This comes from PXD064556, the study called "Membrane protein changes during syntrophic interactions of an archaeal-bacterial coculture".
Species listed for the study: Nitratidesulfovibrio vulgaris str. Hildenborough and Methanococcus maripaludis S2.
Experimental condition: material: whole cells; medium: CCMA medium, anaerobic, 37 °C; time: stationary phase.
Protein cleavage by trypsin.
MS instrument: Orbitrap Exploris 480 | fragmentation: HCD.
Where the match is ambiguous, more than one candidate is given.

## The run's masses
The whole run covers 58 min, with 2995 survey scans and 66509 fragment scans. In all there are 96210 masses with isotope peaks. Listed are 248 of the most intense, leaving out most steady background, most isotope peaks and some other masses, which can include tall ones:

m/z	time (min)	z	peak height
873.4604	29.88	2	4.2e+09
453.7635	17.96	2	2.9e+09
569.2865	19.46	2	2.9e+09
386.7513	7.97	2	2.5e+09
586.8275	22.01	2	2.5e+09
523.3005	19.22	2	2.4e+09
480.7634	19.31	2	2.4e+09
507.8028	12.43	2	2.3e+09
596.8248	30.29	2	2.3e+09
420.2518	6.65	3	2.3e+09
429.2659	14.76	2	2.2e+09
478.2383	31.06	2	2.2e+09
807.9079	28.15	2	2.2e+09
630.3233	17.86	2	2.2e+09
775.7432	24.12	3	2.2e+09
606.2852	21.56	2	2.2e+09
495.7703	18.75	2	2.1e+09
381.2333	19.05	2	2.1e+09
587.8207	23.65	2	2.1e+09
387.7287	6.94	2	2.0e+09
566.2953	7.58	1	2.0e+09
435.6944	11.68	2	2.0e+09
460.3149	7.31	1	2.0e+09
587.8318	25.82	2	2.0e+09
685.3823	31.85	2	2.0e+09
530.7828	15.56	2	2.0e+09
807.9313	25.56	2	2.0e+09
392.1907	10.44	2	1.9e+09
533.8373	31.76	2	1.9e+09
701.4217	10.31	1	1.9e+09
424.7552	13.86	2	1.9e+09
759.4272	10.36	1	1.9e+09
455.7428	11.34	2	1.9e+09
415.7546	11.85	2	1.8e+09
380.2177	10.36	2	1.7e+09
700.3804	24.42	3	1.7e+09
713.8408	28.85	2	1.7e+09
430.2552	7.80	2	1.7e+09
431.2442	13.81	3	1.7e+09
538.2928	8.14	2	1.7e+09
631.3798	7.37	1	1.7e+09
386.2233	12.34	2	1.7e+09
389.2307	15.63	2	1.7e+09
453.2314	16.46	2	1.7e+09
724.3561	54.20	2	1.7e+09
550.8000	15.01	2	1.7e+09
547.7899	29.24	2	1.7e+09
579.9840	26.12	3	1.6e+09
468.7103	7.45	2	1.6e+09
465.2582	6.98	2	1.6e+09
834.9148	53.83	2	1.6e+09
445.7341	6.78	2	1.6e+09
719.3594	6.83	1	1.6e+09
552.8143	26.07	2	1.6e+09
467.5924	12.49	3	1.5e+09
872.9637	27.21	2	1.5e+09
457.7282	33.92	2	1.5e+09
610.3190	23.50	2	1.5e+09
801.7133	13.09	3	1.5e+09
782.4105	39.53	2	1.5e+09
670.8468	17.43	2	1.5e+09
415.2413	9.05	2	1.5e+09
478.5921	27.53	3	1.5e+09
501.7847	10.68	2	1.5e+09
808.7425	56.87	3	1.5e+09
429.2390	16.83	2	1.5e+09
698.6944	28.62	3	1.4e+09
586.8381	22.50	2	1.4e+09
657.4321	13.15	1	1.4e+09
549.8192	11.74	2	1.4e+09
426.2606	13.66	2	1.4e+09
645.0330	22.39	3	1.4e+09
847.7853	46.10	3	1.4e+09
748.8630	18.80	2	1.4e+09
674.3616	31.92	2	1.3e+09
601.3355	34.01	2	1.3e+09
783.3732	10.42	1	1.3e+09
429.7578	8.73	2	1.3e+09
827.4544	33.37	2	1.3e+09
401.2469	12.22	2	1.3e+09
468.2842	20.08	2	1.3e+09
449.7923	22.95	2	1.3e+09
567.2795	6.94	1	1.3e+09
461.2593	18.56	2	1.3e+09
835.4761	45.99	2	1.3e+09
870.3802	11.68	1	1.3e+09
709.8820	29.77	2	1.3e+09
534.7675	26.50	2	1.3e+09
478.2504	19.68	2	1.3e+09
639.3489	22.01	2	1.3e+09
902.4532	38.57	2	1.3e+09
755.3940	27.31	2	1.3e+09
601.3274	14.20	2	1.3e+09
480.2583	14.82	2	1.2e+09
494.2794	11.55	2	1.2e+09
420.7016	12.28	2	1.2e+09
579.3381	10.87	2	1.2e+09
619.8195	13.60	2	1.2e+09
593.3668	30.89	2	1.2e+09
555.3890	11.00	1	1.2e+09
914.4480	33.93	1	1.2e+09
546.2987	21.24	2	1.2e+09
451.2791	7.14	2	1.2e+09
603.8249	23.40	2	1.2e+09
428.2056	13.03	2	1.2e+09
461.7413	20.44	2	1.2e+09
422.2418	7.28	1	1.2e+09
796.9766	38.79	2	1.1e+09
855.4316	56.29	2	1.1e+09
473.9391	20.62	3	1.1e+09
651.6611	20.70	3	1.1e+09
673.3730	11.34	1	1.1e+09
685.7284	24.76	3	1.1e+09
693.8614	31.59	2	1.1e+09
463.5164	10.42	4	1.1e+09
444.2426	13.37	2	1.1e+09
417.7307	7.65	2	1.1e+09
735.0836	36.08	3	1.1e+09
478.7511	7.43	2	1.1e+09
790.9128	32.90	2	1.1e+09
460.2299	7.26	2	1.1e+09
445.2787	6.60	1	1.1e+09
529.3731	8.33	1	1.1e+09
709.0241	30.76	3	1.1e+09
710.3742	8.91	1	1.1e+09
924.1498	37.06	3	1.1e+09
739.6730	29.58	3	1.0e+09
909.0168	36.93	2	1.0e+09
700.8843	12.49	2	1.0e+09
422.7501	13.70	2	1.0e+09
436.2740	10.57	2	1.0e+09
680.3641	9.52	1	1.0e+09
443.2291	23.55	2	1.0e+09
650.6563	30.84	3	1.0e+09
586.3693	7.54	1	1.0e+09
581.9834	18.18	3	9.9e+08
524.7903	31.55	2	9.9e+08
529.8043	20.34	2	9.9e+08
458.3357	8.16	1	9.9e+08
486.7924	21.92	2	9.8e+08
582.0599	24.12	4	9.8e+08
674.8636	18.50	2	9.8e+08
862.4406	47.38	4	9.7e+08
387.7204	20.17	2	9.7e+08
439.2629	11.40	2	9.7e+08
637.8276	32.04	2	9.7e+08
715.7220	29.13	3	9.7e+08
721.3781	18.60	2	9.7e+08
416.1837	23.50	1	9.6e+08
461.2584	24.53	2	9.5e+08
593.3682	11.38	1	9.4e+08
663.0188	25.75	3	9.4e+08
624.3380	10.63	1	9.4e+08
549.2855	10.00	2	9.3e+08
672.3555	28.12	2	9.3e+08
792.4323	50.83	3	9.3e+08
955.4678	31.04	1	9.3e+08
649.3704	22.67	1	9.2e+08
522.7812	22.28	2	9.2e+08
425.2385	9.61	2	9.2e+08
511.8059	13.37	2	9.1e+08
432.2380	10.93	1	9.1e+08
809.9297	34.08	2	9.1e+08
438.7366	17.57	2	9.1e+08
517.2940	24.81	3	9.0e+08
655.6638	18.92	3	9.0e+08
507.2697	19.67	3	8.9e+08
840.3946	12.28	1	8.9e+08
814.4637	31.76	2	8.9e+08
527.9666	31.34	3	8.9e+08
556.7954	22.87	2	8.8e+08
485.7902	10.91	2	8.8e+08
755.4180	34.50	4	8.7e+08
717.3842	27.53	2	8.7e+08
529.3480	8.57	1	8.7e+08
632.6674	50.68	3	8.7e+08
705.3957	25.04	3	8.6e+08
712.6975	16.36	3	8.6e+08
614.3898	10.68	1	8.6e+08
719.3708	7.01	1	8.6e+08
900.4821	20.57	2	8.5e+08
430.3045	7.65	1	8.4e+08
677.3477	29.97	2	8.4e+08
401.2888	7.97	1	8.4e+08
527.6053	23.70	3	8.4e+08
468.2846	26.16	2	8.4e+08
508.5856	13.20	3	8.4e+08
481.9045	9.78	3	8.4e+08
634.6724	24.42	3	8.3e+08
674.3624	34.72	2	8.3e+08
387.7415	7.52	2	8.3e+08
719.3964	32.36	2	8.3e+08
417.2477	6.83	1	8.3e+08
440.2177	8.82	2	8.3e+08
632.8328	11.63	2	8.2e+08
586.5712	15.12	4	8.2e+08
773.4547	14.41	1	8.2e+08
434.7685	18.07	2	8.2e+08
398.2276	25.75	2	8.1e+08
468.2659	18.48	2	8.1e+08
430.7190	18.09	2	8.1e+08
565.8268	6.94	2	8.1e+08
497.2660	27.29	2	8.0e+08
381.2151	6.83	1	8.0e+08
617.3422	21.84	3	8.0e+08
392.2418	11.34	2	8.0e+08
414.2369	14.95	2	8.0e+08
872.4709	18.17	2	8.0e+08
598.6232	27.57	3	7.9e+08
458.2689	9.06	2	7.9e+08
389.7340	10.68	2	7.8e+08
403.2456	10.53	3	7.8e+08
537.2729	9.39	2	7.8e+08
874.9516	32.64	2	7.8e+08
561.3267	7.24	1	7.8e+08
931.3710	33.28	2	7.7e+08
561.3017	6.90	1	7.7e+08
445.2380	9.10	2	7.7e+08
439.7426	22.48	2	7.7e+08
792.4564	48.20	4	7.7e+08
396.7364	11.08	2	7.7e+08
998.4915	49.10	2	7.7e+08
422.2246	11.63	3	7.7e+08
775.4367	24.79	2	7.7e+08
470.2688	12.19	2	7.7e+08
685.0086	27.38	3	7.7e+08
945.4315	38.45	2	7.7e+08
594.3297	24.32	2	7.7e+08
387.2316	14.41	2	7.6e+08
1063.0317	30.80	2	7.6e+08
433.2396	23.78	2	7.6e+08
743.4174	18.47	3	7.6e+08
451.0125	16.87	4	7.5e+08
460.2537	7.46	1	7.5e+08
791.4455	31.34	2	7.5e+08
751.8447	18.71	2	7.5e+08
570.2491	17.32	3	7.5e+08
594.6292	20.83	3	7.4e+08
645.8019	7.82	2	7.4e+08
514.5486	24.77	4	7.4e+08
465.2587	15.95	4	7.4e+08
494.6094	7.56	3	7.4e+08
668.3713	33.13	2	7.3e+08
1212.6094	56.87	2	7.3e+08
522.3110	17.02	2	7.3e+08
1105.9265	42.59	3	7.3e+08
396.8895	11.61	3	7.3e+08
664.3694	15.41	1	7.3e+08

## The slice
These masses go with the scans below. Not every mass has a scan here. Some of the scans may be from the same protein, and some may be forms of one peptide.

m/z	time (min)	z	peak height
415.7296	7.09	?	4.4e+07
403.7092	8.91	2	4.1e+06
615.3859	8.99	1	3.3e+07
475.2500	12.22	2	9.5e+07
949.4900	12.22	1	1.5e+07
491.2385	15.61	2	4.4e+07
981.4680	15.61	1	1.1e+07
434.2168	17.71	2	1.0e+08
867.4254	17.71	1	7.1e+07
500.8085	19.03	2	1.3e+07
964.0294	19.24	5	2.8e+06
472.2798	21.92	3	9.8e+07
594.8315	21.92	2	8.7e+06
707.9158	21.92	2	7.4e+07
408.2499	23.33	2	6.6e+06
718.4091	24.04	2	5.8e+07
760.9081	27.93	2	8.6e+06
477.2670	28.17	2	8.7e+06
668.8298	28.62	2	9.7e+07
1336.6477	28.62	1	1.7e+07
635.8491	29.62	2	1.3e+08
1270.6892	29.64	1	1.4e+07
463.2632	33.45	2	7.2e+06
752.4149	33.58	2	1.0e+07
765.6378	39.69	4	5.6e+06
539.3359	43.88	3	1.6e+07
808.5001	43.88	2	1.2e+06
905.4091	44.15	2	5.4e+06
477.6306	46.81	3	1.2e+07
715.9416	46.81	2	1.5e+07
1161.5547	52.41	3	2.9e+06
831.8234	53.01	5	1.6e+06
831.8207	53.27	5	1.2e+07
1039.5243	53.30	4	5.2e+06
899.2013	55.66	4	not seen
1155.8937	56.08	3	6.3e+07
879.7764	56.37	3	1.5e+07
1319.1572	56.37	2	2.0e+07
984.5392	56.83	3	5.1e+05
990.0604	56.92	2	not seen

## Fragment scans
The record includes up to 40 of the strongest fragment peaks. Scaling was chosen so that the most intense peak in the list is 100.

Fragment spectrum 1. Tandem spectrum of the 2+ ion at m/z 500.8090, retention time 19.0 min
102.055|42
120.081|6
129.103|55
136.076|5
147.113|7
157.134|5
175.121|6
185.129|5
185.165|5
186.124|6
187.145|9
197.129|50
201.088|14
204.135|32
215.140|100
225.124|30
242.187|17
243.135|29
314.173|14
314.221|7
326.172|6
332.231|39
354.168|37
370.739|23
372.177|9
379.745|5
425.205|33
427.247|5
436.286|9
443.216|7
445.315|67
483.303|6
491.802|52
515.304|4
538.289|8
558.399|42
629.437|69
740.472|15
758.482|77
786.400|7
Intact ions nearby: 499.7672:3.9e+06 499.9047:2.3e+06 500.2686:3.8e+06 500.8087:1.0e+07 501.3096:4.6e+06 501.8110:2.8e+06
Identified fragments:
| m/z | ion |
|---|---|
| 147.113 | y1 +K |
| 204.135 | y2 +G |
| 332.231 | y3 +K |
| 445.315 | y4 +L |
| 558.399 | y5 +I |
| 629.437 | y6 +A |
| 758.482 | y7 +E |
| 379.745 | y7^2 |
| 436.286 | y8^2 +L |
| 243.135 | b2 +EL |
| 372.177 | b3 +E |
| 443.216 | b4 +A |
| 129.103 | y1-H2O |
| 186.124 | y2-H2O |
| 314.221 | y3-H2O |
| 740.472 | y7-H2O |
| 370.739 | y7-H2O^2 |
| 225.124 | b2-H2O |
| 354.168 | b3-H2O |
| 425.205 | b4-H2O |
| 538.289 | b5-H2O |
| 102.055 | a1 |
| 215.140 | a2 |
| 491.802 | prec-H2O^2 |
| 157.134 | internal-AI-CO |
| 185.129 | internal-AI |
| 201.088 | internal-EA |
| 242.187 | internal-LK |
| 314.173 | internal-LEA |
Hits:
  ELEAILKGK 0.99

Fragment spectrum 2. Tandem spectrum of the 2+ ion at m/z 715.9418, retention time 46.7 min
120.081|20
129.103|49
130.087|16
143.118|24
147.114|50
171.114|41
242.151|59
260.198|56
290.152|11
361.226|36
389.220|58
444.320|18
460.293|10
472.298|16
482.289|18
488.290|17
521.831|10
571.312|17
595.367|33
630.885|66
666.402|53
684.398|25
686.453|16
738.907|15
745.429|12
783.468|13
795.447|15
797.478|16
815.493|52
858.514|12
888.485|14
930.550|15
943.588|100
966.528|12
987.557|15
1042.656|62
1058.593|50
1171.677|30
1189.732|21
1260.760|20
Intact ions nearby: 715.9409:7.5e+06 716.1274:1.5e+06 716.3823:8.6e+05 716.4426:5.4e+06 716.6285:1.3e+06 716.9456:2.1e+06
Identified fragments:
| m/z | ion |
|---|---|
| 147.114 | y1 +K |
| 260.198 | y2 +L |
| 444.320 | y4 +AI |
| 686.453 | y6 +LE |
| 815.493 | y7 +E |
| 943.588 | y8 +K |
| 472.298 | y8^2 |
| 1042.656 | y9 +V |
| 521.831 | y9^2 |
| 1189.732 | y10 +F |
| 595.367 | y10^2 |
| 1260.760 | y11 +A |
| 630.885 | y11^2 |
| 666.402 | y12^2 +A |
| 171.114 | b2 +VA |
| 242.151 | b3 +A |
| 389.220 | b4 +F |
| 488.290 | b5 +V |
| 745.429 | b7 +KE |
| 858.514 | b8 +L |
| 987.557 | b9 +E |
| 1058.593 | b10 +A |
| 1171.677 | b11 +I |
| 129.103 | y1-H2O |
| 130.087 | y1-NH3 |
| 797.478 | y7-H2O |
| 143.118 | a2 |
| 361.226 | a4 |
| 460.293 | a5 |
| 290.152 | internal-AAF |
| 120.081 | imm(F) |
Hits:
  VAAFVKELEAILK 0.99

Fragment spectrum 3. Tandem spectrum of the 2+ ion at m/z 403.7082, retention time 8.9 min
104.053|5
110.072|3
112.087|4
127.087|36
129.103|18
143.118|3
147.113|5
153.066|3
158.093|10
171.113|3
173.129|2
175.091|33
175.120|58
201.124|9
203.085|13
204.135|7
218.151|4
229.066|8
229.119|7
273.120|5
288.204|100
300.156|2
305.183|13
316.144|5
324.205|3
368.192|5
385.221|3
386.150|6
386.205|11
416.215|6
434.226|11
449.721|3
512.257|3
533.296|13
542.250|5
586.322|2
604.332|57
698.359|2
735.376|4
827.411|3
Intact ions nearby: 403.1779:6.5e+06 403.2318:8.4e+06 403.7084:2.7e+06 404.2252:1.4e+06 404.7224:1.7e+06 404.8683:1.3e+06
Identified fragments:
| m/z | ion |
|---|---|
| 147.113 | y1 +K |
| 204.135 | y2 +G |
| 305.183 | y3 +T |
| 434.226 | y4 +E |
| 533.296 | y5 +V |
| 604.332 | y6 +A |
| 735.376 | y7 +M |
| 368.192 | y7^2 |
| 203.085 | b2 +AM |
| 129.103 | y1-H2O |
| 416.215 | y4-H2O |
| 586.322 | y6-H2O |
| 175.091 | a2 |
| 300.156 | internal-AVE |
| 104.053 | imm(M) |
Hits:
  AMAVETGK 0.99

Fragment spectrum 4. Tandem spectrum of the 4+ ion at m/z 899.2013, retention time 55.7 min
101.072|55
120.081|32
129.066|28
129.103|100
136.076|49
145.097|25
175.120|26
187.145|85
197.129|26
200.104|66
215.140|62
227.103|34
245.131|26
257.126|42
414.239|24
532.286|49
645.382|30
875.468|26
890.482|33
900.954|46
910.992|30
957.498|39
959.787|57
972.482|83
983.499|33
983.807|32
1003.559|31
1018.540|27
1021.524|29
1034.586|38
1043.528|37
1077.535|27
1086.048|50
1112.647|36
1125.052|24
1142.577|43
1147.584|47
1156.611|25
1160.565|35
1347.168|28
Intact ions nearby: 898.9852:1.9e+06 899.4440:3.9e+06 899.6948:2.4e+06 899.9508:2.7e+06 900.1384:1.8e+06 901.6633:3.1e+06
Identified fragments:
| m/z | ion |
|---|---|
| 875.468 | y8 |
| 1125.052 | y21^2 |
| 1160.565 | y22^2 +A |
| 959.787 | y27^3 |
| 200.104 | b2 +AQ |
| 257.126 | b3 +G |
| 129.103 | y1-H2O |
| 1156.611 | y11-H2O |
| 101.072 | imm(Q) |
| 120.081 | imm(F) |
| 136.076 | imm(Y) |
Hits:
  AQGIYLAPSPFEAAMVSFAHTDDDLAAMLDAARK 0.60

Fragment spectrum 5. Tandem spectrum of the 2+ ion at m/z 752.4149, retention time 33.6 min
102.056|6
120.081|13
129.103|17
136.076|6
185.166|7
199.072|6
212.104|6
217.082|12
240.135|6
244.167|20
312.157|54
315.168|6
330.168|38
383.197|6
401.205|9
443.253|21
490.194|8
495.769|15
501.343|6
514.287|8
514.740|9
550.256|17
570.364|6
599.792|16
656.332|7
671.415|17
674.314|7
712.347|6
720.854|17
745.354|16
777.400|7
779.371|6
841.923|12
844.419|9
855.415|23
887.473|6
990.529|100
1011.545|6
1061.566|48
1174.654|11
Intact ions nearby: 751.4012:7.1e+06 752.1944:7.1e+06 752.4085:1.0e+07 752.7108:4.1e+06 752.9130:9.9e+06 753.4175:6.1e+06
Identified fragments:
| m/z | ion |
|---|---|
| 501.343 | y5 |
| 990.529 | y9 |
| 495.769 | y9^2 |
| 1061.566 | y10 +A |
| 1174.654 | y11 +L |
| 217.082 | b2 +DT |
| 330.168 | b3 +L |
| 443.253 | b4 +L |
| 514.287 | b5 +A |
| 129.103 | y1-H2O |
| 199.072 | b2-H2O |
| 312.157 | b3-H2O |
| 490.194 | internal-PYND |
| 674.314 | internal-PYNDLA |
| 136.076 | imm(Y) |
Hits:
  DTLLAPYNDLAAVK 0.90

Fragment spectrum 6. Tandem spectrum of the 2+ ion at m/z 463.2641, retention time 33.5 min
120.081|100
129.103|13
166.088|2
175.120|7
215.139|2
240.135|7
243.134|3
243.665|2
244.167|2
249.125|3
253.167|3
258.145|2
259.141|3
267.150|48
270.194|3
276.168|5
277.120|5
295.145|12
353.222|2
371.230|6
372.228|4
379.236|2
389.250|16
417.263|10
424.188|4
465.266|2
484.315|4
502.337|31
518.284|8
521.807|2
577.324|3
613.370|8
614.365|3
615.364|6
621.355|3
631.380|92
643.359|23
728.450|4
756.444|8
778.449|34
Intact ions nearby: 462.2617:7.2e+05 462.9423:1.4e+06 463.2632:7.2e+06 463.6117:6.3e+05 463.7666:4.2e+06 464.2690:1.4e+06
Identified fragments:
| m/z | ion |
|---|---|
| 175.120 | y1 +R |
| 276.168 | y2 +T |
| 389.250 | y3 +L |
| 502.337 | y4 +L |
| 631.380 | y5 +E |
| 778.449 | y6 +F |
| 295.145 | b2 +FF |
| 424.188 | b3 +E |
| 259.141 | y2-NH3 |
| 372.228 | y3-NH3 |
| 613.370 | y5-H2O |
| 267.150 | a2 |
| 215.139 | internal-LT |
| 243.134 | internal-EL |
| 249.125 | internal-FE-CO |
| 277.120 | internal-FE |
| 120.081 | imm(F) |
Hits:
  FFELLTR 0.99
Another precursor seems to contribute: IRFPELIEKIE/3 at m/z 462.94, with b2 270.194, b3 417.263, y4 518.284, b5 643.359, b6 756.444

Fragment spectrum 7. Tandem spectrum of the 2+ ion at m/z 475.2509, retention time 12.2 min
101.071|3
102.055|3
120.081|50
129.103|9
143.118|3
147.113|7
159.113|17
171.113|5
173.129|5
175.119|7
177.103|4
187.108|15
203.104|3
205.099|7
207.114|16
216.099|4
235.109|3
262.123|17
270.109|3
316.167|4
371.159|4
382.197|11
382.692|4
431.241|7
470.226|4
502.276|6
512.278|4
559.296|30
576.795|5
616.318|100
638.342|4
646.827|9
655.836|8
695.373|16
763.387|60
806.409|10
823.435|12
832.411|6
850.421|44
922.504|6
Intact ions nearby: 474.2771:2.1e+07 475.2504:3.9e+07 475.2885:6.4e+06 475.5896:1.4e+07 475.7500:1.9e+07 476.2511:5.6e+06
Identified fragments:
| m/z | ion |
|---|---|
| 175.119 | y1 +R |
| 431.241 | y3 +QQ |
| 502.276 | y4 +A |
| 559.296 | y5 +G |
| 616.318 | y6 +G |
| 763.387 | y7 +F |
| 382.197 | y7^2 |
| 850.421 | y8 +S |
| 187.108 | b2 +VS |
| 832.411 | y8-H2O |
| 316.167 | b3-H2O |
| 159.113 | a2 |
| 177.103 | internal-FG-CO |
| 205.099 | internal-FG |
| 207.114 | internal-SF-CO |
| 235.109 | internal-SF |
| 101.071 | imm(Q) |
| 120.081 | imm(F) |
Hits:
  VSFGGAQQR 0.99

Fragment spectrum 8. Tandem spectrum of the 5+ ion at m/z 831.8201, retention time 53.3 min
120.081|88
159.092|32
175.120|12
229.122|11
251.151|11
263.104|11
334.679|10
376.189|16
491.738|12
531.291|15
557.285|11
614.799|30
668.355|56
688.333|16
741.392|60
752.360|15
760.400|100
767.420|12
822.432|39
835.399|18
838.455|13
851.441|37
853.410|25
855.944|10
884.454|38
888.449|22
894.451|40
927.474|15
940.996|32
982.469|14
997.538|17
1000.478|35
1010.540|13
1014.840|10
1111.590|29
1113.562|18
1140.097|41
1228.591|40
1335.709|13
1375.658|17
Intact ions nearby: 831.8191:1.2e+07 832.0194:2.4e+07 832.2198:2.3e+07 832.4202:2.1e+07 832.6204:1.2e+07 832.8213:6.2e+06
Identified fragments:
| m/z | ion |
|---|---|
| 175.120 | y1 +R |
| 531.291 | y5 |
| 668.355 | y6 +H |
| 334.679 | y6^2 |
| 767.420 | y7 +V |
| 838.455 | y8 +A |
| 1010.540 | y10 +TA |
| 1335.709 | y13 +PEV |
| 855.944 | y16^2 +HTH |
| 884.454 | y17^2 +G |
| 940.996 | y18^2 +L |
| 997.538 | y19^2 +L |
| 1111.590 | y21^2 +PM |
| 741.392 | y21^3 |
| 1140.097 | y22^2 +G |
| 760.400 | y22^3 |
| 822.432 | y23^3 +W |
| 851.441 | y24^3 +S |
| 894.451 | y25^3 +E |
| 927.474 | y26^3 +V |
| 1014.840 | y28^3 +DF |
| 251.151 | b2 +LH |
| 752.360 | b7 |
| 853.410 | b8 +T |
| 1000.478 | b9 +F |
| 1113.562 | b10 +I |
| 557.285 | b10^2 |
| 1228.591 | b11 +D |
| 614.799 | b11^2 |
| 1375.658 | b12 +F |
| 688.333 | b12^2 |
| 835.399 | b8-H2O |
| 982.469 | b9-H2O |
| 491.738 | b9-H2O^2 |
| 263.104 | internal-DF |
| 376.189 | internal-FID |
| 120.081 | imm(F) |
| 159.092 | imm(W) |
Hits:
  LHTVDGETFIDFVESWGPMLLGHTHPEVTAAVHAAVDR 0.99

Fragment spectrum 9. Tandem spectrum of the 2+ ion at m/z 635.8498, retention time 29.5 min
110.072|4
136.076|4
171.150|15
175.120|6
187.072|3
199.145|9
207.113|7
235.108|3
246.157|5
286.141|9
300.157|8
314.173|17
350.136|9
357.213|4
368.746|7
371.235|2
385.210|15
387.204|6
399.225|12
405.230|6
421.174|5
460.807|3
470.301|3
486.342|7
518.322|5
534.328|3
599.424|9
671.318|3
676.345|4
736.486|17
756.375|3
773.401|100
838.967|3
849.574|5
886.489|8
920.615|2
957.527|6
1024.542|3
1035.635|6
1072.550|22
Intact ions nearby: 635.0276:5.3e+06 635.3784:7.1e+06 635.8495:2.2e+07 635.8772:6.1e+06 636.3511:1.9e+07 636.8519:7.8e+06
Identified fragments:
| m/z | ion |
|---|---|
| 175.120 | y1 +R |
| 405.230 | y3 +MV |
| 676.345 | y6 +GVD |
| 773.401 | y7 +P |
| 387.204 | y7^2 |
| 886.489 | y8 +L |
| 957.527 | y9 +A |
| 1072.550 | y10 +D |
| 199.145 | b2 +VV |
| 314.173 | b3 +D |
| 385.210 | b4 +A |
| 756.375 | y7-NH3 |
| 171.150 | a2 |
| 357.213 | a4 |
| 187.072 | internal-DA |
| 286.141 | internal-VDA |
| 300.157 | internal-DAL |
| 399.225 | internal-VDAL |
Hits:
  VVDALPGVDMVR 0.99
Another precursor seems to contribute: AYDALHIVVLR/2 at m/z 635.37, with b2 235.108, b3 350.136, b4 421.174, y4 486.342, y5 599.424, b6 671.318, y6 736.486, y7 849.574, y8 920.615, y9 1035.635

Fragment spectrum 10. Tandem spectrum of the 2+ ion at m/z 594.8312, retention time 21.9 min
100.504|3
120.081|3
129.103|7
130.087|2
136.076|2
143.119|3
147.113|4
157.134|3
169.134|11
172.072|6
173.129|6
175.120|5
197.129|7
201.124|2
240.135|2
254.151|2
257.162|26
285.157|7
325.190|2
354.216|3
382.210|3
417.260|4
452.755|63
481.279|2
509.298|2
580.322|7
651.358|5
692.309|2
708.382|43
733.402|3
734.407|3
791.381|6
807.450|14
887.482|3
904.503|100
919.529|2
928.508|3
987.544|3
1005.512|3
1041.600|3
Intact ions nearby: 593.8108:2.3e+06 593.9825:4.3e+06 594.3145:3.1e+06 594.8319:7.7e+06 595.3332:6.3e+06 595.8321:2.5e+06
Identified fragments:
| m/z | ion |
|---|---|
| 175.120 | y1 +R |
| 417.260 | y4 +GGK |
| 580.322 | y5 +Y |
| 651.358 | y6 +A |
| 708.382 | y7 +G |
| 807.450 | y8 +V |
| 904.503 | y9 +P |
| 452.755 | y9^2 |
| 509.298 | y10^2 +L |
| 172.072 | b3 +GGG |
| 285.157 | b4 +L |
| 382.210 | b5 +P |
| 481.279 | b6 +V |
| 887.482 | y9-NH3 |
| 257.162 | a4 |
| 354.216 | a5 |
| 169.134 | internal-PV-CO |
| 197.129 | internal-PV |
| 254.151 | internal-PVG |
| 325.190 | internal-GGLP |
| 136.076 | imm(Y) |
Hits:
  GGGLPVGAYGGKR 0.99

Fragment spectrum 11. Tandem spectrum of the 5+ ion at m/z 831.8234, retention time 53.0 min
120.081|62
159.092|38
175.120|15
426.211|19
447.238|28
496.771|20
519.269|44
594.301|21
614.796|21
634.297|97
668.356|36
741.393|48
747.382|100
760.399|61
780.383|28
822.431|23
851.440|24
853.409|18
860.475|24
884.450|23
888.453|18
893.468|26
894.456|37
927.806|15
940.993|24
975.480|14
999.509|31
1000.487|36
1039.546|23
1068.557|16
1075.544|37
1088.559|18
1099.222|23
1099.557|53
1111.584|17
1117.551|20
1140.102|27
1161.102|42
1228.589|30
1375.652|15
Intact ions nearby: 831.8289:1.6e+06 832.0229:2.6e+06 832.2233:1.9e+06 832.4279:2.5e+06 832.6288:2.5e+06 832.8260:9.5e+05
Same precursor as scan 8 and at about the same time. Shared peaks include that scan's y18^2, y21^2, y21^3, y22^2, y22^3, y23^3, y24^3 and y25^3.
Identified fragments:
| m/z | ion |
|---|---|
| 175.120 | y1 +R |
| 668.356 | y6 |
| 884.450 | y17^2 |
| 940.993 | y18^2 +L |
| 1111.584 | y21^2 +PML |
| 741.393 | y21^3 |
| 1140.102 | y22^2 +G |
| 760.399 | y22^3 |
| 822.431 | y23^3 +W |
| 851.440 | y24^3 +S |
| 894.456 | y25^3 +E |
| 853.409 | b8 |
| 1000.487 | b9 +F |
| 1228.589 | b11 +ID |
| 614.796 | b11^2 |
| 1375.652 | b12 +F |
| 496.771 | y10-H2O^2 |
| 120.081 | imm(F) |
| 159.092 | imm(W) |
Hits:
  LHTVDGETFIDFVESWGPMLLGHTHPEVTAAVHAAVDR 0.90
Another precursor seems to contribute: RPGDPAWLVADSTLAERELGWKPSFTDIDAIIDSAWR/5 at m/z 831.82, with b4 426.211, y4 519.269, b6 594.301, y5 634.297, y6 747.382, b7 780.383, b8 893.468

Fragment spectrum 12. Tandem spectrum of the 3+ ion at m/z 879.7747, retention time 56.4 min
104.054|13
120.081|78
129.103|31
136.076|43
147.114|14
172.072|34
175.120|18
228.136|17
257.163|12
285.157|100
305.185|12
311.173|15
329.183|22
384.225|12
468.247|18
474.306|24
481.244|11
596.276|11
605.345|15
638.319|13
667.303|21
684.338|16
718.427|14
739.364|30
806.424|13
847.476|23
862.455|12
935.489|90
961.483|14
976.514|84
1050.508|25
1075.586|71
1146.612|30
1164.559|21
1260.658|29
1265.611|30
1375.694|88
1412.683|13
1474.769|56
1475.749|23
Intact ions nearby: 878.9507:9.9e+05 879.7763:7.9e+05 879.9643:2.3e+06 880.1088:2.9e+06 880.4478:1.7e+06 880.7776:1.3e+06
Identified fragments:
| m/z | ion |
|---|---|
| 147.114 | y1 +K |
| 305.185 | y3 +SA |
| 638.319 | y6 +DFA |
| 739.364 | y7 +T |
| 935.489 | y9 +PV |
| 468.247 | y9^2 |
| 1050.508 | y10 +D |
| 1164.559 | y11 +N |
| 1265.611 | y12 +T |
| 1412.683 | y13 +F |
| 228.136 | b2 +IN |
| 329.183 | b3 +T |
| 129.103 | y1-H2O |
| 311.173 | b3-H2O |
| 961.483 | b9-H2O |
| 104.054 | imm(M) |
| 120.081 | imm(F) |
Hits:
  INTLASMFTVFFTNDPVTDFASAK 0.90
Another precursor seems to contribute: NGLVDNAVEELMSVLR/2 at m/z 879.96, with b2 172.072, y1 175.120, b3 285.157, b4 384.225, y4 474.306, y5 605.345, b7 684.338, y7 847.476, y8 976.514, y9 1075.586, y12 1375.694, y13 1474.769

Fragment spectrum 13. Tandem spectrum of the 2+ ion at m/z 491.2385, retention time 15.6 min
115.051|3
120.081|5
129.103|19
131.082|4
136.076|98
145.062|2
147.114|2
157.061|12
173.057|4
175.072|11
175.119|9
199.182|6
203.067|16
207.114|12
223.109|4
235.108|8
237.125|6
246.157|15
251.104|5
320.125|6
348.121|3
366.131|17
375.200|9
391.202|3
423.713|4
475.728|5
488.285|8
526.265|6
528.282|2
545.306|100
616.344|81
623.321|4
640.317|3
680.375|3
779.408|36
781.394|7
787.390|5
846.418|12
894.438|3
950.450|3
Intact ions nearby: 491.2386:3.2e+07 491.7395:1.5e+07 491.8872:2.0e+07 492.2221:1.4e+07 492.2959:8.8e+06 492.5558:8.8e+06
Identified fragments:
| m/z | ion |
|---|---|
| 175.119 | y1 +R |
| 246.157 | y2 +A |
| 375.200 | y3 +E |
| 488.285 | y4 +L |
| 545.306 | y5 +G |
| 616.344 | y6 +A |
| 779.408 | y7 +Y |
| 894.438 | y8 +D |
| 203.067 | b2 +SD |
| 366.131 | b3 +Y |
| 528.282 | y5-NH3 |
| 348.121 | b3-H2O |
| 175.072 | a2 |
| 207.114 | internal-YA-CO |
| 235.108 | internal-YA |
| 136.076 | imm(Y) |
Hits:
  SDYAGLEAR 0.99

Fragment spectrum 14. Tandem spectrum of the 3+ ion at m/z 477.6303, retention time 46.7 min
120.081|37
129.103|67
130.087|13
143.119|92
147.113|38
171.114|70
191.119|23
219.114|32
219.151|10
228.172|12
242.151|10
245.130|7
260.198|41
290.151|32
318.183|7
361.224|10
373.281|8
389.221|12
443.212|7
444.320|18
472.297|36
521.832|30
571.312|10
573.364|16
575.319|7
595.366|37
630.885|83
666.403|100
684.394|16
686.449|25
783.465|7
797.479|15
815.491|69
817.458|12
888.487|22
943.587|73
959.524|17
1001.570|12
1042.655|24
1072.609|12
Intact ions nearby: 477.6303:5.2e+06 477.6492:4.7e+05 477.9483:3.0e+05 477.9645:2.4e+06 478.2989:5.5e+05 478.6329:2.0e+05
The same neutral mass as scan 2, in a different charge state and at about the same time. The peaks in common include scan 2's y7, y8, y8^2, y9, y9^2, y10^2, y11^2 and y12^2.
Identified fragments:
| m/z | ion |
|---|---|
| 147.113 | y1 +K |
| 260.198 | y2 +L |
| 373.281 | y3 +I |
| 444.320 | y4 +A |
| 573.364 | y5 +E |
| 686.449 | y6 +L |
| 815.491 | y7 +E |
| 943.587 | y8 +K |
| 472.297 | y8^2 |
| 1042.655 | y9 +V |
| 521.832 | y9^2 |
| 595.366 | y10^2 +F |
| 630.885 | y11^2 +A |
| 666.403 | y12^2 +A |
| 171.114 | b2 +VA |
| 242.151 | b3 +A |
| 389.221 | b4 +F |
| 129.103 | y1-H2O |
| 130.087 | y1-NH3 |
| 797.479 | y7-H2O |
| 143.119 | a2 |
| 361.224 | a4 |
| 191.119 | internal-AF-CO |
| 219.114 | internal-AF |
| 228.172 | internal-VK |
| 290.151 | internal-AAF |
| 318.183 | internal-AFV |
| 443.212 | internal-ELEA |
| 120.081 | imm(F) |
Hits:
  VAAFVKELEAILK 0.99

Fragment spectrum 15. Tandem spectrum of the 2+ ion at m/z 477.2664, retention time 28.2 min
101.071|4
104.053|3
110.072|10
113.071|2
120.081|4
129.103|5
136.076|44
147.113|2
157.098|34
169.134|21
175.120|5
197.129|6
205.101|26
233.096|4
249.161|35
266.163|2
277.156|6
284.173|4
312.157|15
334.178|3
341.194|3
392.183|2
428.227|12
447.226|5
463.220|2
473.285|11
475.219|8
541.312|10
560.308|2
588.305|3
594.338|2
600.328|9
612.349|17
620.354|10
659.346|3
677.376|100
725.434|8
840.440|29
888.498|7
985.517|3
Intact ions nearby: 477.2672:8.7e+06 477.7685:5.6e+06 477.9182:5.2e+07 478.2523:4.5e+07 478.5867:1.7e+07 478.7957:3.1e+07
Identified fragments:
| m/z | ion |
|---|---|
| 175.120 | y1 +R |
| 473.285 | y4 +GQI |
| 620.354 | y5 +F |
| 677.376 | y6 +G |
| 840.440 | y7 +Y |
| 277.156 | b2 +LY |
| 334.178 | b3 +G |
| 249.161 | a2 |
| 101.071 | imm(Q) |
| 120.081 | imm(F) |
| 136.076 | imm(Y) |
Hits:
  LYGFGQIR 0.99
Another precursor seems to contribute: TMPVDYLALSGHK/3 at m/z 477.92, with y1 147.113, b2 233.096, y2 284.173, y3 341.194, y4 428.227, y5 541.312, y6 612.349, y7 725.434, y8 888.498

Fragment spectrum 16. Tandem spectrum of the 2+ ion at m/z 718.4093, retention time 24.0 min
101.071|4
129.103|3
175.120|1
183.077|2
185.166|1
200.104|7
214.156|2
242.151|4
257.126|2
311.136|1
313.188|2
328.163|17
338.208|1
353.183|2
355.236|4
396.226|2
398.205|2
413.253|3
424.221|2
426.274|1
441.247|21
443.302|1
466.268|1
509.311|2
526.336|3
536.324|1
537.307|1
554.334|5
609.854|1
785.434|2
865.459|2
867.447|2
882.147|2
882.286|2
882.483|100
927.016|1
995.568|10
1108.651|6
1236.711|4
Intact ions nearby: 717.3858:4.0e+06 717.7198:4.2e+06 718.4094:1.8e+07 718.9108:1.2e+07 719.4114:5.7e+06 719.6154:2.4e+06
Identified fragments:
| m/z | ion |
|---|---|
| 175.120 | y1 +R |
| 785.434 | y8 |
| 882.483 | y9 +P |
| 995.568 | y10 +I |
| 1108.651 | y11 +L |
| 1236.711 | y12 +Q |
| 200.104 | b2 +AQ |
| 328.163 | b3 +Q |
| 441.247 | b4 +L |
| 554.334 | b5 +I |
| 865.459 | y9-NH3 |
| 609.854 | y12-H2O^2 |
| 183.077 | b2-NH3 |
| 311.136 | b3-NH3 |
| 424.221 | b4-NH3 |
| 536.324 | b5-H2O |
| 537.307 | b5-NH3 |
| 413.253 | a4 |
| 526.336 | a5 |
| 214.156 | internal-QL-CO |
| 242.151 | internal-QL |
| 257.126 | internal-QQ |
| 355.236 | internal-QLI |
| 398.205 | internal-VNSP |
| 101.071 | imm(Q) |
Hits:
  AQQLIPGGVNSPVR 0.90

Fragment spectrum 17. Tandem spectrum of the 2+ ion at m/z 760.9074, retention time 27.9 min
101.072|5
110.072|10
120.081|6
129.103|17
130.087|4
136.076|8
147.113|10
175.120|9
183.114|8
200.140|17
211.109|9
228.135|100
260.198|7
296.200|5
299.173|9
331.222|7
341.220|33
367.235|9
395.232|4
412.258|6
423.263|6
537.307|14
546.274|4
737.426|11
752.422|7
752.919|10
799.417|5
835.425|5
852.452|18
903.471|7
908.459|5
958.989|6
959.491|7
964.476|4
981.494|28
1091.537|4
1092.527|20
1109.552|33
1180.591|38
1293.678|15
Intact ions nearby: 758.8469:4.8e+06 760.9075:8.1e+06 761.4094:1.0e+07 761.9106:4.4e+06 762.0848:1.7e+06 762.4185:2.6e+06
Identified fragments:
| m/z | ion |
|---|---|
| 147.113 | y1 +K |
| 260.198 | y2 +I |
| 423.263 | y3 +Y |
| 537.307 | y4 +N |
| 737.426 | y6 +SI |
| 852.452 | y7 +D |
| 981.494 | y8 +E |
| 1109.552 | y9 +Q |
| 1180.591 | y10 +A |
| 1293.678 | y11 +L |
| 228.135 | b2 +IN |
| 341.220 | b3 +L |
| 412.258 | b4 +A |
| 129.103 | y1-H2O |
| 130.087 | y1-NH3 |
| 835.425 | y7-NH3 |
| 964.476 | y8-NH3 |
| 1091.537 | y9-H2O |
| 1092.527 | y9-NH3 |
| 546.274 | y9-H2O^2 |
| 211.109 | b2-NH3 |
| 395.232 | b4-NH3 |
| 200.140 | a2 |
| 299.173 | internal-NLA |
| 101.072 | imm(Q) |
| 136.076 | imm(Y) |
Hits:
  INLAQEDSINYIK 0.99

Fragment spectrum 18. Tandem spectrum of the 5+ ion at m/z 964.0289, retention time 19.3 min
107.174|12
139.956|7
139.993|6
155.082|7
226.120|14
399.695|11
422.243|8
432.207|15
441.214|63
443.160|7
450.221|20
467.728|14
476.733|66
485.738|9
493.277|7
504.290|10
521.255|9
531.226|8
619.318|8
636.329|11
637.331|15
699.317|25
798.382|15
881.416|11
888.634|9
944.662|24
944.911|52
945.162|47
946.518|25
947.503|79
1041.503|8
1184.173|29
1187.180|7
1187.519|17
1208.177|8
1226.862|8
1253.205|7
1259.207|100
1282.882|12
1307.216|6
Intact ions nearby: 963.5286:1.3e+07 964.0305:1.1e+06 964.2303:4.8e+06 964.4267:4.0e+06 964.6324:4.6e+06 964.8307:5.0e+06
Identified fragments: none
Hits: no reliable match

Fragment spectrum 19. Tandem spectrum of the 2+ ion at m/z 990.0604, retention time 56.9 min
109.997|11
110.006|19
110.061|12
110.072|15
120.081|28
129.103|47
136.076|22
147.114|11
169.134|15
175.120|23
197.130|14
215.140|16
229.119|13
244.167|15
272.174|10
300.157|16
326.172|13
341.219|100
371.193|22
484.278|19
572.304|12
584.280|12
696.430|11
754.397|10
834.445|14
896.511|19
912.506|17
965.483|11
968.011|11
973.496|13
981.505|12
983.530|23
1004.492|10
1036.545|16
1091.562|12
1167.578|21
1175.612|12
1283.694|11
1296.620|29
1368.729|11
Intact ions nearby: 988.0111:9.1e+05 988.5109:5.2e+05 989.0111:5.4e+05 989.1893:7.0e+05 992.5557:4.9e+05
Identified fragments:
| m/z | ion |
|---|---|
| 147.114 | y1 +K |
| 244.167 | y2 +P |
| 341.219 | y3 +P |
| 912.506 | y9 |
| 983.530 | y10 +A |
| 229.119 | b2 +DI |
| 300.157 | b3 +A |
| 371.193 | b4 +A |
| 484.278 | b5 +I |
| 696.430 | b7 +IV |
| 896.511 | b9 +EA |
| 1368.729 | b14 |
| 129.103 | y1-H2O |
Hits:
  DIAAIIVEAVAGNMGLVPPK selected as M+1 0.99

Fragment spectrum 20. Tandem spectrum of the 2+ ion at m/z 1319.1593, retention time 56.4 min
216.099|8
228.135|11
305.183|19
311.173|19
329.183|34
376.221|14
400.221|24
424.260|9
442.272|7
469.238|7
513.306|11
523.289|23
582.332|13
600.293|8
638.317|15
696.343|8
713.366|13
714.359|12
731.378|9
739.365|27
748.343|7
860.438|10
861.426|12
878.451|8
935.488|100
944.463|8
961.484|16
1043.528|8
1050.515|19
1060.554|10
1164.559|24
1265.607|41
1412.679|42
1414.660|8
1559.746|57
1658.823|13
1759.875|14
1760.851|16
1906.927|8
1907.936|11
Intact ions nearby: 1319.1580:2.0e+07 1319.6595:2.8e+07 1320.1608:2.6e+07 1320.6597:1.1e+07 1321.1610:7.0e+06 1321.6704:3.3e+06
The same neutral mass as scan 12, in a different charge state and at about the same time. The peaks in common include scan 12's y3, y6, y7, y9, y10, y11, y12 and y13.
Identified fragments:
| m/z | ion |
|---|---|
| 305.183 | y3 +SAK |
| 376.221 | y4 +A |
| 523.289 | y5 +F |
| 638.317 | y6 +D |
| 739.365 | y7 +T |
| 935.488 | y9 +PV |
| 1050.515 | y10 +D |
| 1164.559 | y11 +N |
| 1265.607 | y12 +T |
| 1412.679 | y13 +F |
| 1559.746 | y14 +F |
| 1658.823 | y15 +V |
| 1759.875 | y16 +T |
| 1906.927 | y17 +F |
| 228.135 | b2 +IN |
| 329.183 | b3 +T |
| 442.272 | b4 +L |
| 513.306 | b5 +A |
| 731.378 | b7 +SM |
| 878.451 | b8 +F |
| 311.173 | b3-H2O |
| 424.260 | b4-H2O |
| 582.332 | b6-H2O |
| 713.366 | b7-H2O |
| 714.359 | b7-NH3 |
| 860.438 | b8-H2O |
| 861.426 | b8-NH3 |
| 961.484 | b9-H2O |
| 1060.554 | b10-H2O |
| 216.099 | internal-NT |
| 400.221 | internal-NTLA |
| 1907.936 | y17+i |
Hits:
  INTLASMFTVFFTNDPVTDFASAK 0.99

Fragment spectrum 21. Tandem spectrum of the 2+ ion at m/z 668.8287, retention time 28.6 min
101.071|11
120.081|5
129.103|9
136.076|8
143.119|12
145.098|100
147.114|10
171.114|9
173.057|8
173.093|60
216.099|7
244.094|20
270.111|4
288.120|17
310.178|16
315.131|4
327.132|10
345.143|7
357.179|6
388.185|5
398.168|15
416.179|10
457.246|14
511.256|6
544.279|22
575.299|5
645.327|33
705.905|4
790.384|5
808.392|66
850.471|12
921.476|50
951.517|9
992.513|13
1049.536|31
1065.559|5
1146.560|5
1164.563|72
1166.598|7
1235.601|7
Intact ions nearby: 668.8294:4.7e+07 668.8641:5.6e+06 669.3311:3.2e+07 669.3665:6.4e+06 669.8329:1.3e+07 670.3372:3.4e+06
Identified fragments:
| m/z | ion |
|---|---|
| 147.114 | y1 +K |
| 310.178 | y2 +Y |
| 457.246 | y3 +F |
| 544.279 | y4 +S |
| 645.327 | y5 +T |
| 808.392 | y6 +Y |
| 921.476 | y7 +L |
| 992.513 | y8 +A |
| 1049.536 | y9 +G |
| 1164.563 | y10 +D |
| 1235.601 | y11 +A |
| 173.093 | b2 +TA |
| 288.120 | b3 +D |
| 345.143 | b4 +G |
| 416.179 | b5 +A |
| 129.103 | y1-H2O |
| 790.384 | y6-H2O |
| 1146.560 | y10-H2O |
| 270.111 | b3-H2O |
| 327.132 | b4-H2O |
| 398.168 | b5-H2O |
| 511.256 | b6-H2O |
| 145.098 | a2 |
| 388.185 | a5 |
| 173.057 | internal-DG |
| 244.094 | internal-ADG |
| 315.131 | internal-ADGA |
| 357.179 | internal-DGAL |
| 120.081 | imm(F) |
| 136.076 | imm(Y) |
Hits:
  TADGALYTSFYK 0.99

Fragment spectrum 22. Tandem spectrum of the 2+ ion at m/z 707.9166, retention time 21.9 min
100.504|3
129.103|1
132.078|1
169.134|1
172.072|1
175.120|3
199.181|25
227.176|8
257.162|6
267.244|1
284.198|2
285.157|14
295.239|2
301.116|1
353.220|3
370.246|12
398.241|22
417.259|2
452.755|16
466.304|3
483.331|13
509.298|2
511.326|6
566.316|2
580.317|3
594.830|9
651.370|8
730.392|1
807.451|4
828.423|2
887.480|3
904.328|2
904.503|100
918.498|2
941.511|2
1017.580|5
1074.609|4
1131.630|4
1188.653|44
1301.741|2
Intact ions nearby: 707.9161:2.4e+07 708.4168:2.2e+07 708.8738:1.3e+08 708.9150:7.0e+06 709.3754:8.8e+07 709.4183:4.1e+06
Compared with scan 10, this peptide measures about 226.17 Da heavier. The two peak together, so the shorter may have broken off the longer in the ion source. Recurring here: scan 10's y1, y4, y5, y8, y9, y9^2 and y10^2. Moved by the same mass: that scan's b3 to 398.241 (b5 here), b4 to 511.326 (b6 here).
Identified fragments:
| m/z | ion |
|---|---|
| 175.120 | y1 +R |
| 417.259 | y4 +GGK |
| 580.317 | y5 +Y |
| 807.451 | y8 +VGA |
| 904.503 | y9 +P |
| 452.755 | y9^2 |
| 1017.580 | y10 +L |
| 509.298 | y10^2 |
| 1074.609 | y11 +G |
| 1131.630 | y12 +G |
| 566.316 | y12^2 |
| 1188.653 | y13 +G |
| 594.830 | y13^2 |
| 1301.741 | y14 +I |
| 651.370 | y14^2 |
| 227.176 | b2 +II |
| 284.198 | b3 +G |
| 398.241 | b5 +GG |
| 511.326 | b6 +L |
| 887.480 | y9-NH3 |
| 199.181 | a2 |
| 370.246 | a5 |
| 483.331 | a6 |
| 172.072 | internal-GGG |
| 285.157 | internal-IGGG |
Hits:
  IIGGGLPVGAYGGKR 0.99

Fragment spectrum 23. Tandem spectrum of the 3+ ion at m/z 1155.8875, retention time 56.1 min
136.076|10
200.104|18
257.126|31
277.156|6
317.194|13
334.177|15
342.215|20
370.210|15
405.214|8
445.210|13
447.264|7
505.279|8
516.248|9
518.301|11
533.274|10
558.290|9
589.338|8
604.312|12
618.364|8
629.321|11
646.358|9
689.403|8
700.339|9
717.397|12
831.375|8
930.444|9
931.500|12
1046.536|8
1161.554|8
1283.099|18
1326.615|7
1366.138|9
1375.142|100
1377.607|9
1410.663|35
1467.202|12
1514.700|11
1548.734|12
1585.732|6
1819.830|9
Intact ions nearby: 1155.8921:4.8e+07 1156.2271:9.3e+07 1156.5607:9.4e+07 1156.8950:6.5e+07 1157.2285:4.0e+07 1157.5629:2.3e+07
Identified fragments:
| m/z | ion |
|---|---|
| 317.194 | y3 +AAR |
| 931.500 | y9 |
| 1046.536 | y10 +D |
| 1161.554 | y11 +D |
| 1514.700 | y14 +HTD |
| 1585.732 | y15 +A |
| 1819.830 | y17 +SF |
| 1283.099 | y24^2 |
| 1326.615 | y25^2 +S |
| 1375.142 | y26^2 +P |
| 1410.663 | y27^2 +A |
| 1467.202 | y28^2 +L |
| 1548.734 | y29^2 +Y |
| 200.104 | b2 +AQ |
| 257.126 | b3 +G |
| 370.210 | b4 +I |
| 533.274 | b5 +Y |
| 646.358 | b6 +L |
| 717.397 | b7 +A |
| 1366.138 | y26-H2O^2 |
| 516.248 | b5-NH3 |
| 342.215 | a4 |
| 505.279 | a5 |
| 618.364 | a6 |
| 689.403 | a7 |
| 277.156 | internal-IY |
| 334.177 | internal-GIY |
| 405.214 | internal-VSFA |
| 445.210 | internal-PFEA |
| 447.264 | internal-GIYL |
| 136.076 | imm(Y) |
Hits:
  AQGIYLAPSPFEAAMVSFAHTDDDLAAMLDAAR 0.99

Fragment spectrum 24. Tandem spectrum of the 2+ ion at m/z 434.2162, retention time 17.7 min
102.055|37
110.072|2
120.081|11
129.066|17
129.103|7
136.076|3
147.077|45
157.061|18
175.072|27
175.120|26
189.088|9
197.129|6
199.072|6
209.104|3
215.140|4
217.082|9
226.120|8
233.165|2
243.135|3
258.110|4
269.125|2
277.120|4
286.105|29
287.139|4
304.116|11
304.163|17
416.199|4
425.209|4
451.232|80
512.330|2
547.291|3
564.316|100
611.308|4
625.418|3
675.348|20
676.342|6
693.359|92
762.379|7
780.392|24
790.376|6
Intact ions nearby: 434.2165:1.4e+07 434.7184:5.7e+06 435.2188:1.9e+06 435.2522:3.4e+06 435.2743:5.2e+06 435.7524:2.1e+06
Identified fragments:
| m/z | ion |
|---|---|
| 175.120 | y1 +R |
| 304.163 | y2 +E |
| 451.232 | y3 +F |
| 564.316 | y4 +L |
| 693.359 | y5 +E |
| 780.392 | y6 +S |
| 175.072 | b2 +SS |
| 304.116 | b3 +E |
| 287.139 | y2-NH3 |
| 547.291 | y4-NH3 |
| 675.348 | y5-H2O |
| 762.379 | y6-H2O |
| 157.061 | b2-H2O |
| 286.105 | b3-H2O |
| 147.077 | a2 |
| 425.209 | prec-H2O^2 |
| 189.088 | internal-SE-CO |
| 199.072 | internal-SE-H2O |
| 215.140 | internal-EL-CO |
| 217.082 | internal-SE |
| 243.135 | internal-EL |
| 277.120 | internal-FE |
| 102.055 | imm(E) |
| 120.081 | imm(F) |
Hits:
  SSELFER 0.99

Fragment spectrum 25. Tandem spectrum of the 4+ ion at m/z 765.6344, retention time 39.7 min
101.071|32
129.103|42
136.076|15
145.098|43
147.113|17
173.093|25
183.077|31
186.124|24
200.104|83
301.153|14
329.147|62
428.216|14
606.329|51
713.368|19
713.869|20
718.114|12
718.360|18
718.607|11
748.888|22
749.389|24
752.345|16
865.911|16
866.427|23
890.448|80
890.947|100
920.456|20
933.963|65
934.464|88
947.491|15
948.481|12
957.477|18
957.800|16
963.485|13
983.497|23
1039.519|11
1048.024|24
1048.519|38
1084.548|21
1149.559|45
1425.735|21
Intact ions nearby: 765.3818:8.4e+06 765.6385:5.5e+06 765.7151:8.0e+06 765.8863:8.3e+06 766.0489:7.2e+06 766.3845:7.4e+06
Identified fragments: none
Hits: no peptide assigned

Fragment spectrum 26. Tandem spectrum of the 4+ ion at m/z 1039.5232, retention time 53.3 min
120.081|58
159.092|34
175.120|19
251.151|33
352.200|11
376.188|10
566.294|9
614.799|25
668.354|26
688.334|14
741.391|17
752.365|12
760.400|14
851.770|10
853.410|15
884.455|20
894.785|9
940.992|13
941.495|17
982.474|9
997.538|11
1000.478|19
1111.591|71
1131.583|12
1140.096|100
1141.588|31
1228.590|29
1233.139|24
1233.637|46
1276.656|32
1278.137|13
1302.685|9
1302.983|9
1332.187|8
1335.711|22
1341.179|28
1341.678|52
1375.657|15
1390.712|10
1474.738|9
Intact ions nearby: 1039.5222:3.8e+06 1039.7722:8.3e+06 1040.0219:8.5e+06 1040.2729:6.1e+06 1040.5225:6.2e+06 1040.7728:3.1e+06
Same neutral mass as scan 8, at another charge and at about the same time. Recurring here: that scan's y13, y17^2, y18^2, y19^2, y21^2, y21^3, y22^2 and y22^3.
Identified fragments:
| m/z | ion |
|---|---|
| 175.120 | y1 +R |
| 668.354 | y6 |
| 1335.711 | y13 |
| 884.455 | y17^2 |
| 940.992 | y18^2 +L |
| 997.538 | y19^2 +L |
| 1111.591 | y21^2 +PM |
| 741.391 | y21^3 |
| 1140.096 | y22^2 +G |
| 760.400 | y22^3 |
| 1233.139 | y23^2 +W |
| 1276.656 | y24^2 +S |
| 1341.179 | y25^2 +E |
| 1390.712 | y26^2 +V |
| 251.151 | b2 +LH |
| 352.200 | b3 +T |
| 566.294 | b5 +VD |
| 752.365 | b7 +GE |
| 853.410 | b8 +T |
| 1000.478 | b9 +F |
| 1228.590 | b11 +ID |
| 614.799 | b11^2 |
| 1375.657 | b12 +F |
| 688.334 | b12^2 |
| 1474.738 | b13 +V |
| 1131.583 | y22-NH3^2 |
| 982.474 | b9-H2O |
| 376.188 | internal-FID |
| 120.081 | imm(F) |
| 159.092 | imm(W) |
| 941.495 | y18^2+i |
| 1233.637 | y23^2+i |
| 1341.678 | y25^2+i |
Hits:
  LHTVDGETFIDFVESWGPMLLGHTHPEVTAAVHAAVDR 0.99

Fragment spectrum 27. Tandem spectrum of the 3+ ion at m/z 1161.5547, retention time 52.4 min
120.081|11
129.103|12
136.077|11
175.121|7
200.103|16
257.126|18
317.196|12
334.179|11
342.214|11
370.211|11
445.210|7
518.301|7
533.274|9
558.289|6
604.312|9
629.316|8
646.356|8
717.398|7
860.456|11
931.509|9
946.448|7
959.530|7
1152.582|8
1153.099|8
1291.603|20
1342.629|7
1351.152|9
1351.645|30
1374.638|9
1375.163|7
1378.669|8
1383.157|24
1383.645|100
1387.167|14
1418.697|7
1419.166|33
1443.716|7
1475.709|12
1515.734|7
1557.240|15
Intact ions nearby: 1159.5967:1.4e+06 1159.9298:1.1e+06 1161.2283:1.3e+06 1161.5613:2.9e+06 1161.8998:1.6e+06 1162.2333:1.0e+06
Identified fragments: none
Hits: no reliable match

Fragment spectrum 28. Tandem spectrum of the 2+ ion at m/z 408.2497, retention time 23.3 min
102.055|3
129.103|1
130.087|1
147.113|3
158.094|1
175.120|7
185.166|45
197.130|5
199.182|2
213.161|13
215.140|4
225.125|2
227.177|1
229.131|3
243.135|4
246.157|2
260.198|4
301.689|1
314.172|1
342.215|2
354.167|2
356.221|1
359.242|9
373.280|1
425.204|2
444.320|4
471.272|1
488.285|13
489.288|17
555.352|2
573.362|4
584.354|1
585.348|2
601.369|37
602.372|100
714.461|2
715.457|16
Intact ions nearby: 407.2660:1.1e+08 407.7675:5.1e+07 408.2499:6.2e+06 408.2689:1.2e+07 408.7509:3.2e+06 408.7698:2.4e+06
Compared with scan 1, the neutral mass is about 185.12 Da lighter. The peaks in common include scan 1's b2 and y1. Shifted by that mass: scan 1's y4 to 260.198 (y2 here), y5 to 373.280 (y3 here), y6 to 444.320 (y4 here), y7 to 573.362 (y5 here).
Identified fragments:
| m/z | ion |
|---|---|
| 147.113 | y1 +K |
| 260.198 | y2 +L |
| 373.280 | y3 +I |
| 444.320 | y4 +A |
| 573.362 | y5 +E |
| 243.135 | b2 +EL |
| 129.103 | y1-H2O |
| 130.087 | y1-NH3 |
| 555.352 | y5-H2O |
| 225.125 | b2-H2O |
| 354.167 | b3-H2O |
| 425.204 | b4-H2O |
| 102.055 | a1 |
| 215.140 | a2 |
Hits:
  ELEAILK 0.90

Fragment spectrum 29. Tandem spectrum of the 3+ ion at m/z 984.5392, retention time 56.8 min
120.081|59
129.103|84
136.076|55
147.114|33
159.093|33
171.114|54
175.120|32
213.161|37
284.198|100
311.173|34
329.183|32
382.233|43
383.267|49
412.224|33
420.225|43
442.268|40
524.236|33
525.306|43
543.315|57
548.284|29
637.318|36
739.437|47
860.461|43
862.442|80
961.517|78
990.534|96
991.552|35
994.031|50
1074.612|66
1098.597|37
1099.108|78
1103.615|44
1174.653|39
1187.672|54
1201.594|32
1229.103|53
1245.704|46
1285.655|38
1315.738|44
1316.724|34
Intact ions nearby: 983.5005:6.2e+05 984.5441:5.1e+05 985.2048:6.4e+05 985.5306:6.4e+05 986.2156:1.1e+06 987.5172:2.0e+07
Identified fragments: none
Hits: none found

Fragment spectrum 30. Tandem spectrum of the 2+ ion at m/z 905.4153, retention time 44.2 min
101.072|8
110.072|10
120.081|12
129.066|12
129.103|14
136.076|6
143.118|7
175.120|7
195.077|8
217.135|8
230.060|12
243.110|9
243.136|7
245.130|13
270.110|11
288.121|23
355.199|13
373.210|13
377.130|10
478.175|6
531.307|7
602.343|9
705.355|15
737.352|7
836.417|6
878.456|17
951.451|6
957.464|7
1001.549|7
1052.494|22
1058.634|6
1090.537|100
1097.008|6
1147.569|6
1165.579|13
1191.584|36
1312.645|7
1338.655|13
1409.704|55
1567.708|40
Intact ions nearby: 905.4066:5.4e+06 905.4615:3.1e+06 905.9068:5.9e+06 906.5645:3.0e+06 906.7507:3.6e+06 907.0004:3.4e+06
Identified fragments: none
Hits: no confident match
Some peaks fit a peptide that may have been co-isolated: ETGIPFITDVQDEFAK/2 at m/z 905.45, with b3 288.121, y7 836.417, y9 1052.494, y10 1165.579, y11 1312.645, y12 1409.704

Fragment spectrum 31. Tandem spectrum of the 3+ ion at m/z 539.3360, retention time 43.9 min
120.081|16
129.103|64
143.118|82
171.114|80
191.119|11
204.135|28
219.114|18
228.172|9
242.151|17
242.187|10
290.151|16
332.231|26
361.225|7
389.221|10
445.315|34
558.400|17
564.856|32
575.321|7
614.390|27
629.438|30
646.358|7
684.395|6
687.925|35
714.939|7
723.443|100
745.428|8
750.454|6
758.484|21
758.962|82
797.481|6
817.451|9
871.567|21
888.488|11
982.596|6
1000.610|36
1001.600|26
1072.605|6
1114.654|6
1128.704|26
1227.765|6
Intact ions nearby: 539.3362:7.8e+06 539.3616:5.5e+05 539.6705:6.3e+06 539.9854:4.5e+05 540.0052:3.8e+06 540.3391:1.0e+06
Relative to scan 14, the neutral mass is about 185.12 Da heavier. Recurring here: that scan's b2, b3 and b4. Moved by the same mass: that scan's y1 to 332.231 (y3 here), y2 to 445.315 (y4 here), y3 to 558.400 (y5 here), y4 to 629.438 (y6 here), y5 to 758.484 (y7 here).
Identified fragments:
| m/z | ion |
|---|---|
| 204.135 | y2 +GK |
| 332.231 | y3 +K |
| 445.315 | y4 +L |
| 558.400 | y5 +I |
| 629.438 | y6 +A |
| 758.484 | y7 +E |
| 871.567 | y8 +L |
| 1000.610 | y9 +E |
| 1128.704 | y10 +K |
| 564.856 | y10^2 |
| 1227.765 | y11 +V |
| 614.390 | y11^2 |
| 687.925 | y12^2 +F |
| 723.443 | y13^2 +A |
| 758.962 | y14^2 +A |
| 171.114 | b2 +VA |
| 242.151 | b3 +A |
| 389.221 | b4 +F |
| 745.428 | b7 +VKE |
| 129.103 | y1-H2O |
| 982.596 | y9-H2O |
| 750.454 | y14-NH3^2 |
| 143.118 | a2 |
| 361.225 | a4 |
| 191.119 | internal-AF-CO |
| 219.114 | internal-AF |
| 228.172 | internal-VK |
| 242.187 | internal-LK |
| 290.151 | internal-AAF |
| 120.081 | imm(F) |
Hits:
  VAAFVKELEAILKGK 0.99

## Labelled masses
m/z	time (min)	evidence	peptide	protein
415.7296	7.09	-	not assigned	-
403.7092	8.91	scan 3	AMAVETGK	Phosphate transport regulator (Q729P5)
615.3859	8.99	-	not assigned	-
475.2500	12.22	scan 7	VSFGGAQQR	hemL
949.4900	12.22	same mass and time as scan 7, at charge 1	VSFGGAQQR	hemL
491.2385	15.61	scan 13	SDYAGLEAR	hemL
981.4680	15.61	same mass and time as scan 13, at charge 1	SDYAGLEAR	hemL
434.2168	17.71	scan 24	SSELFER	hemL
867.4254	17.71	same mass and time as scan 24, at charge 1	SSELFER	hemL
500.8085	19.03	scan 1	ELEAILKGK	hemL
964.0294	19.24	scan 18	not assigned	-
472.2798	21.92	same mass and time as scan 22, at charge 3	IIGGGLPVGAYGGKR	hemL
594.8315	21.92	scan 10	GGGLPVGAYGGKR	hemL
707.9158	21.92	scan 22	IIGGGLPVGAYGGKR	hemL
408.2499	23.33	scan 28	ELEAILK	hemL (or a close relative)
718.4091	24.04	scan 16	AQQLIPGGVNSPVR	hemL
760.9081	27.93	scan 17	INLAQEDSINYIK	Phosphate transport regulator (Q729P5)
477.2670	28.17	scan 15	LYGFGQIR	Phosphate transport regulator (Q729P5)
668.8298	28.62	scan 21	TADGALYTSFYK	hemL
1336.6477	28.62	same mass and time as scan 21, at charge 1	TADGALYTSFYK	hemL
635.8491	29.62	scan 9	VVDALPGVDMVR	hemL
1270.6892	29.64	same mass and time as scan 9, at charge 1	VVDALPGVDMVR	hemL
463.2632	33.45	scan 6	FFELLTR	Phosphate transport regulator (Q729P5)
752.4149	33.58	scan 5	DTLLAPYNDLAAVK	hemL
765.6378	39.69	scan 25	not assigned	-
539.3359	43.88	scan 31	VAAFVKELEAILKGK	hemL
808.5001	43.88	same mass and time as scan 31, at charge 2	VAAFVKELEAILKGK	hemL
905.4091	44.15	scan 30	not assigned	-
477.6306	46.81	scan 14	VAAFVKELEAILK	hemL
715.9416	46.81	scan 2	VAAFVKELEAILK	hemL
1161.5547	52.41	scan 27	not assigned	-
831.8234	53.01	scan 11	LHTVDGETFIDFVESWGPMLLGHTHPEVTAAVHAAVDR	hemL
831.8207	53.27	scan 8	LHTVDGETFIDFVESWGPMLLGHTHPEVTAAVHAAVDR	hemL
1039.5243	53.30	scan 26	LHTVDGETFIDFVESWGPMLLGHTHPEVTAAVHAAVDR	hemL
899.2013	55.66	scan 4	AQGIYLAPSPFEAAMVSFAHTDDDLAAMLDAARK (uncertain)	hemL, if the peptide is right
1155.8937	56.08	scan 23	AQGIYLAPSPFEAAMVSFAHTDDDLAAMLDAAR	hemL
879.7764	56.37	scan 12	INTLASMFTVFFTNDPVTDFASAK	hemL
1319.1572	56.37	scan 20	INTLASMFTVFFTNDPVTDFASAK	hemL
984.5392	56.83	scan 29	not assigned	-
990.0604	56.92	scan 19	DIAAIIVEAVAGNMGLVPPK selected as M+1	hemL

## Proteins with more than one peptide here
- Scans 1, 2, 5, 7, 8, 9, 10, 11, 12, 13, 14, 16, 19, 20, 21, 22, 23, 24, 26, 28 and 31: 17 peptides of Glutamate-1-semialdehyde 2,1-aminomutase (hemL, Q725I1, Nitratidesulfovibrio vulgaris). These scans cover residues 5-25, 45-82, 100-111, 176-189, 198-217, 246-254, 267-281, 319-342, 348-383 and 387-419 of its 423 residues. 1 of the peptides could also come from a close relative. Scan 4 may belong here too.
- Scans 3, 6, 15 and 17: 4 peptides of Phosphate transport regulator (DVU_2305, Q729P5, Nitratidesulfovibrio vulgaris). These scans cover residues 12-18, 81-93, 101-108 and 120-127 of its 209 residues.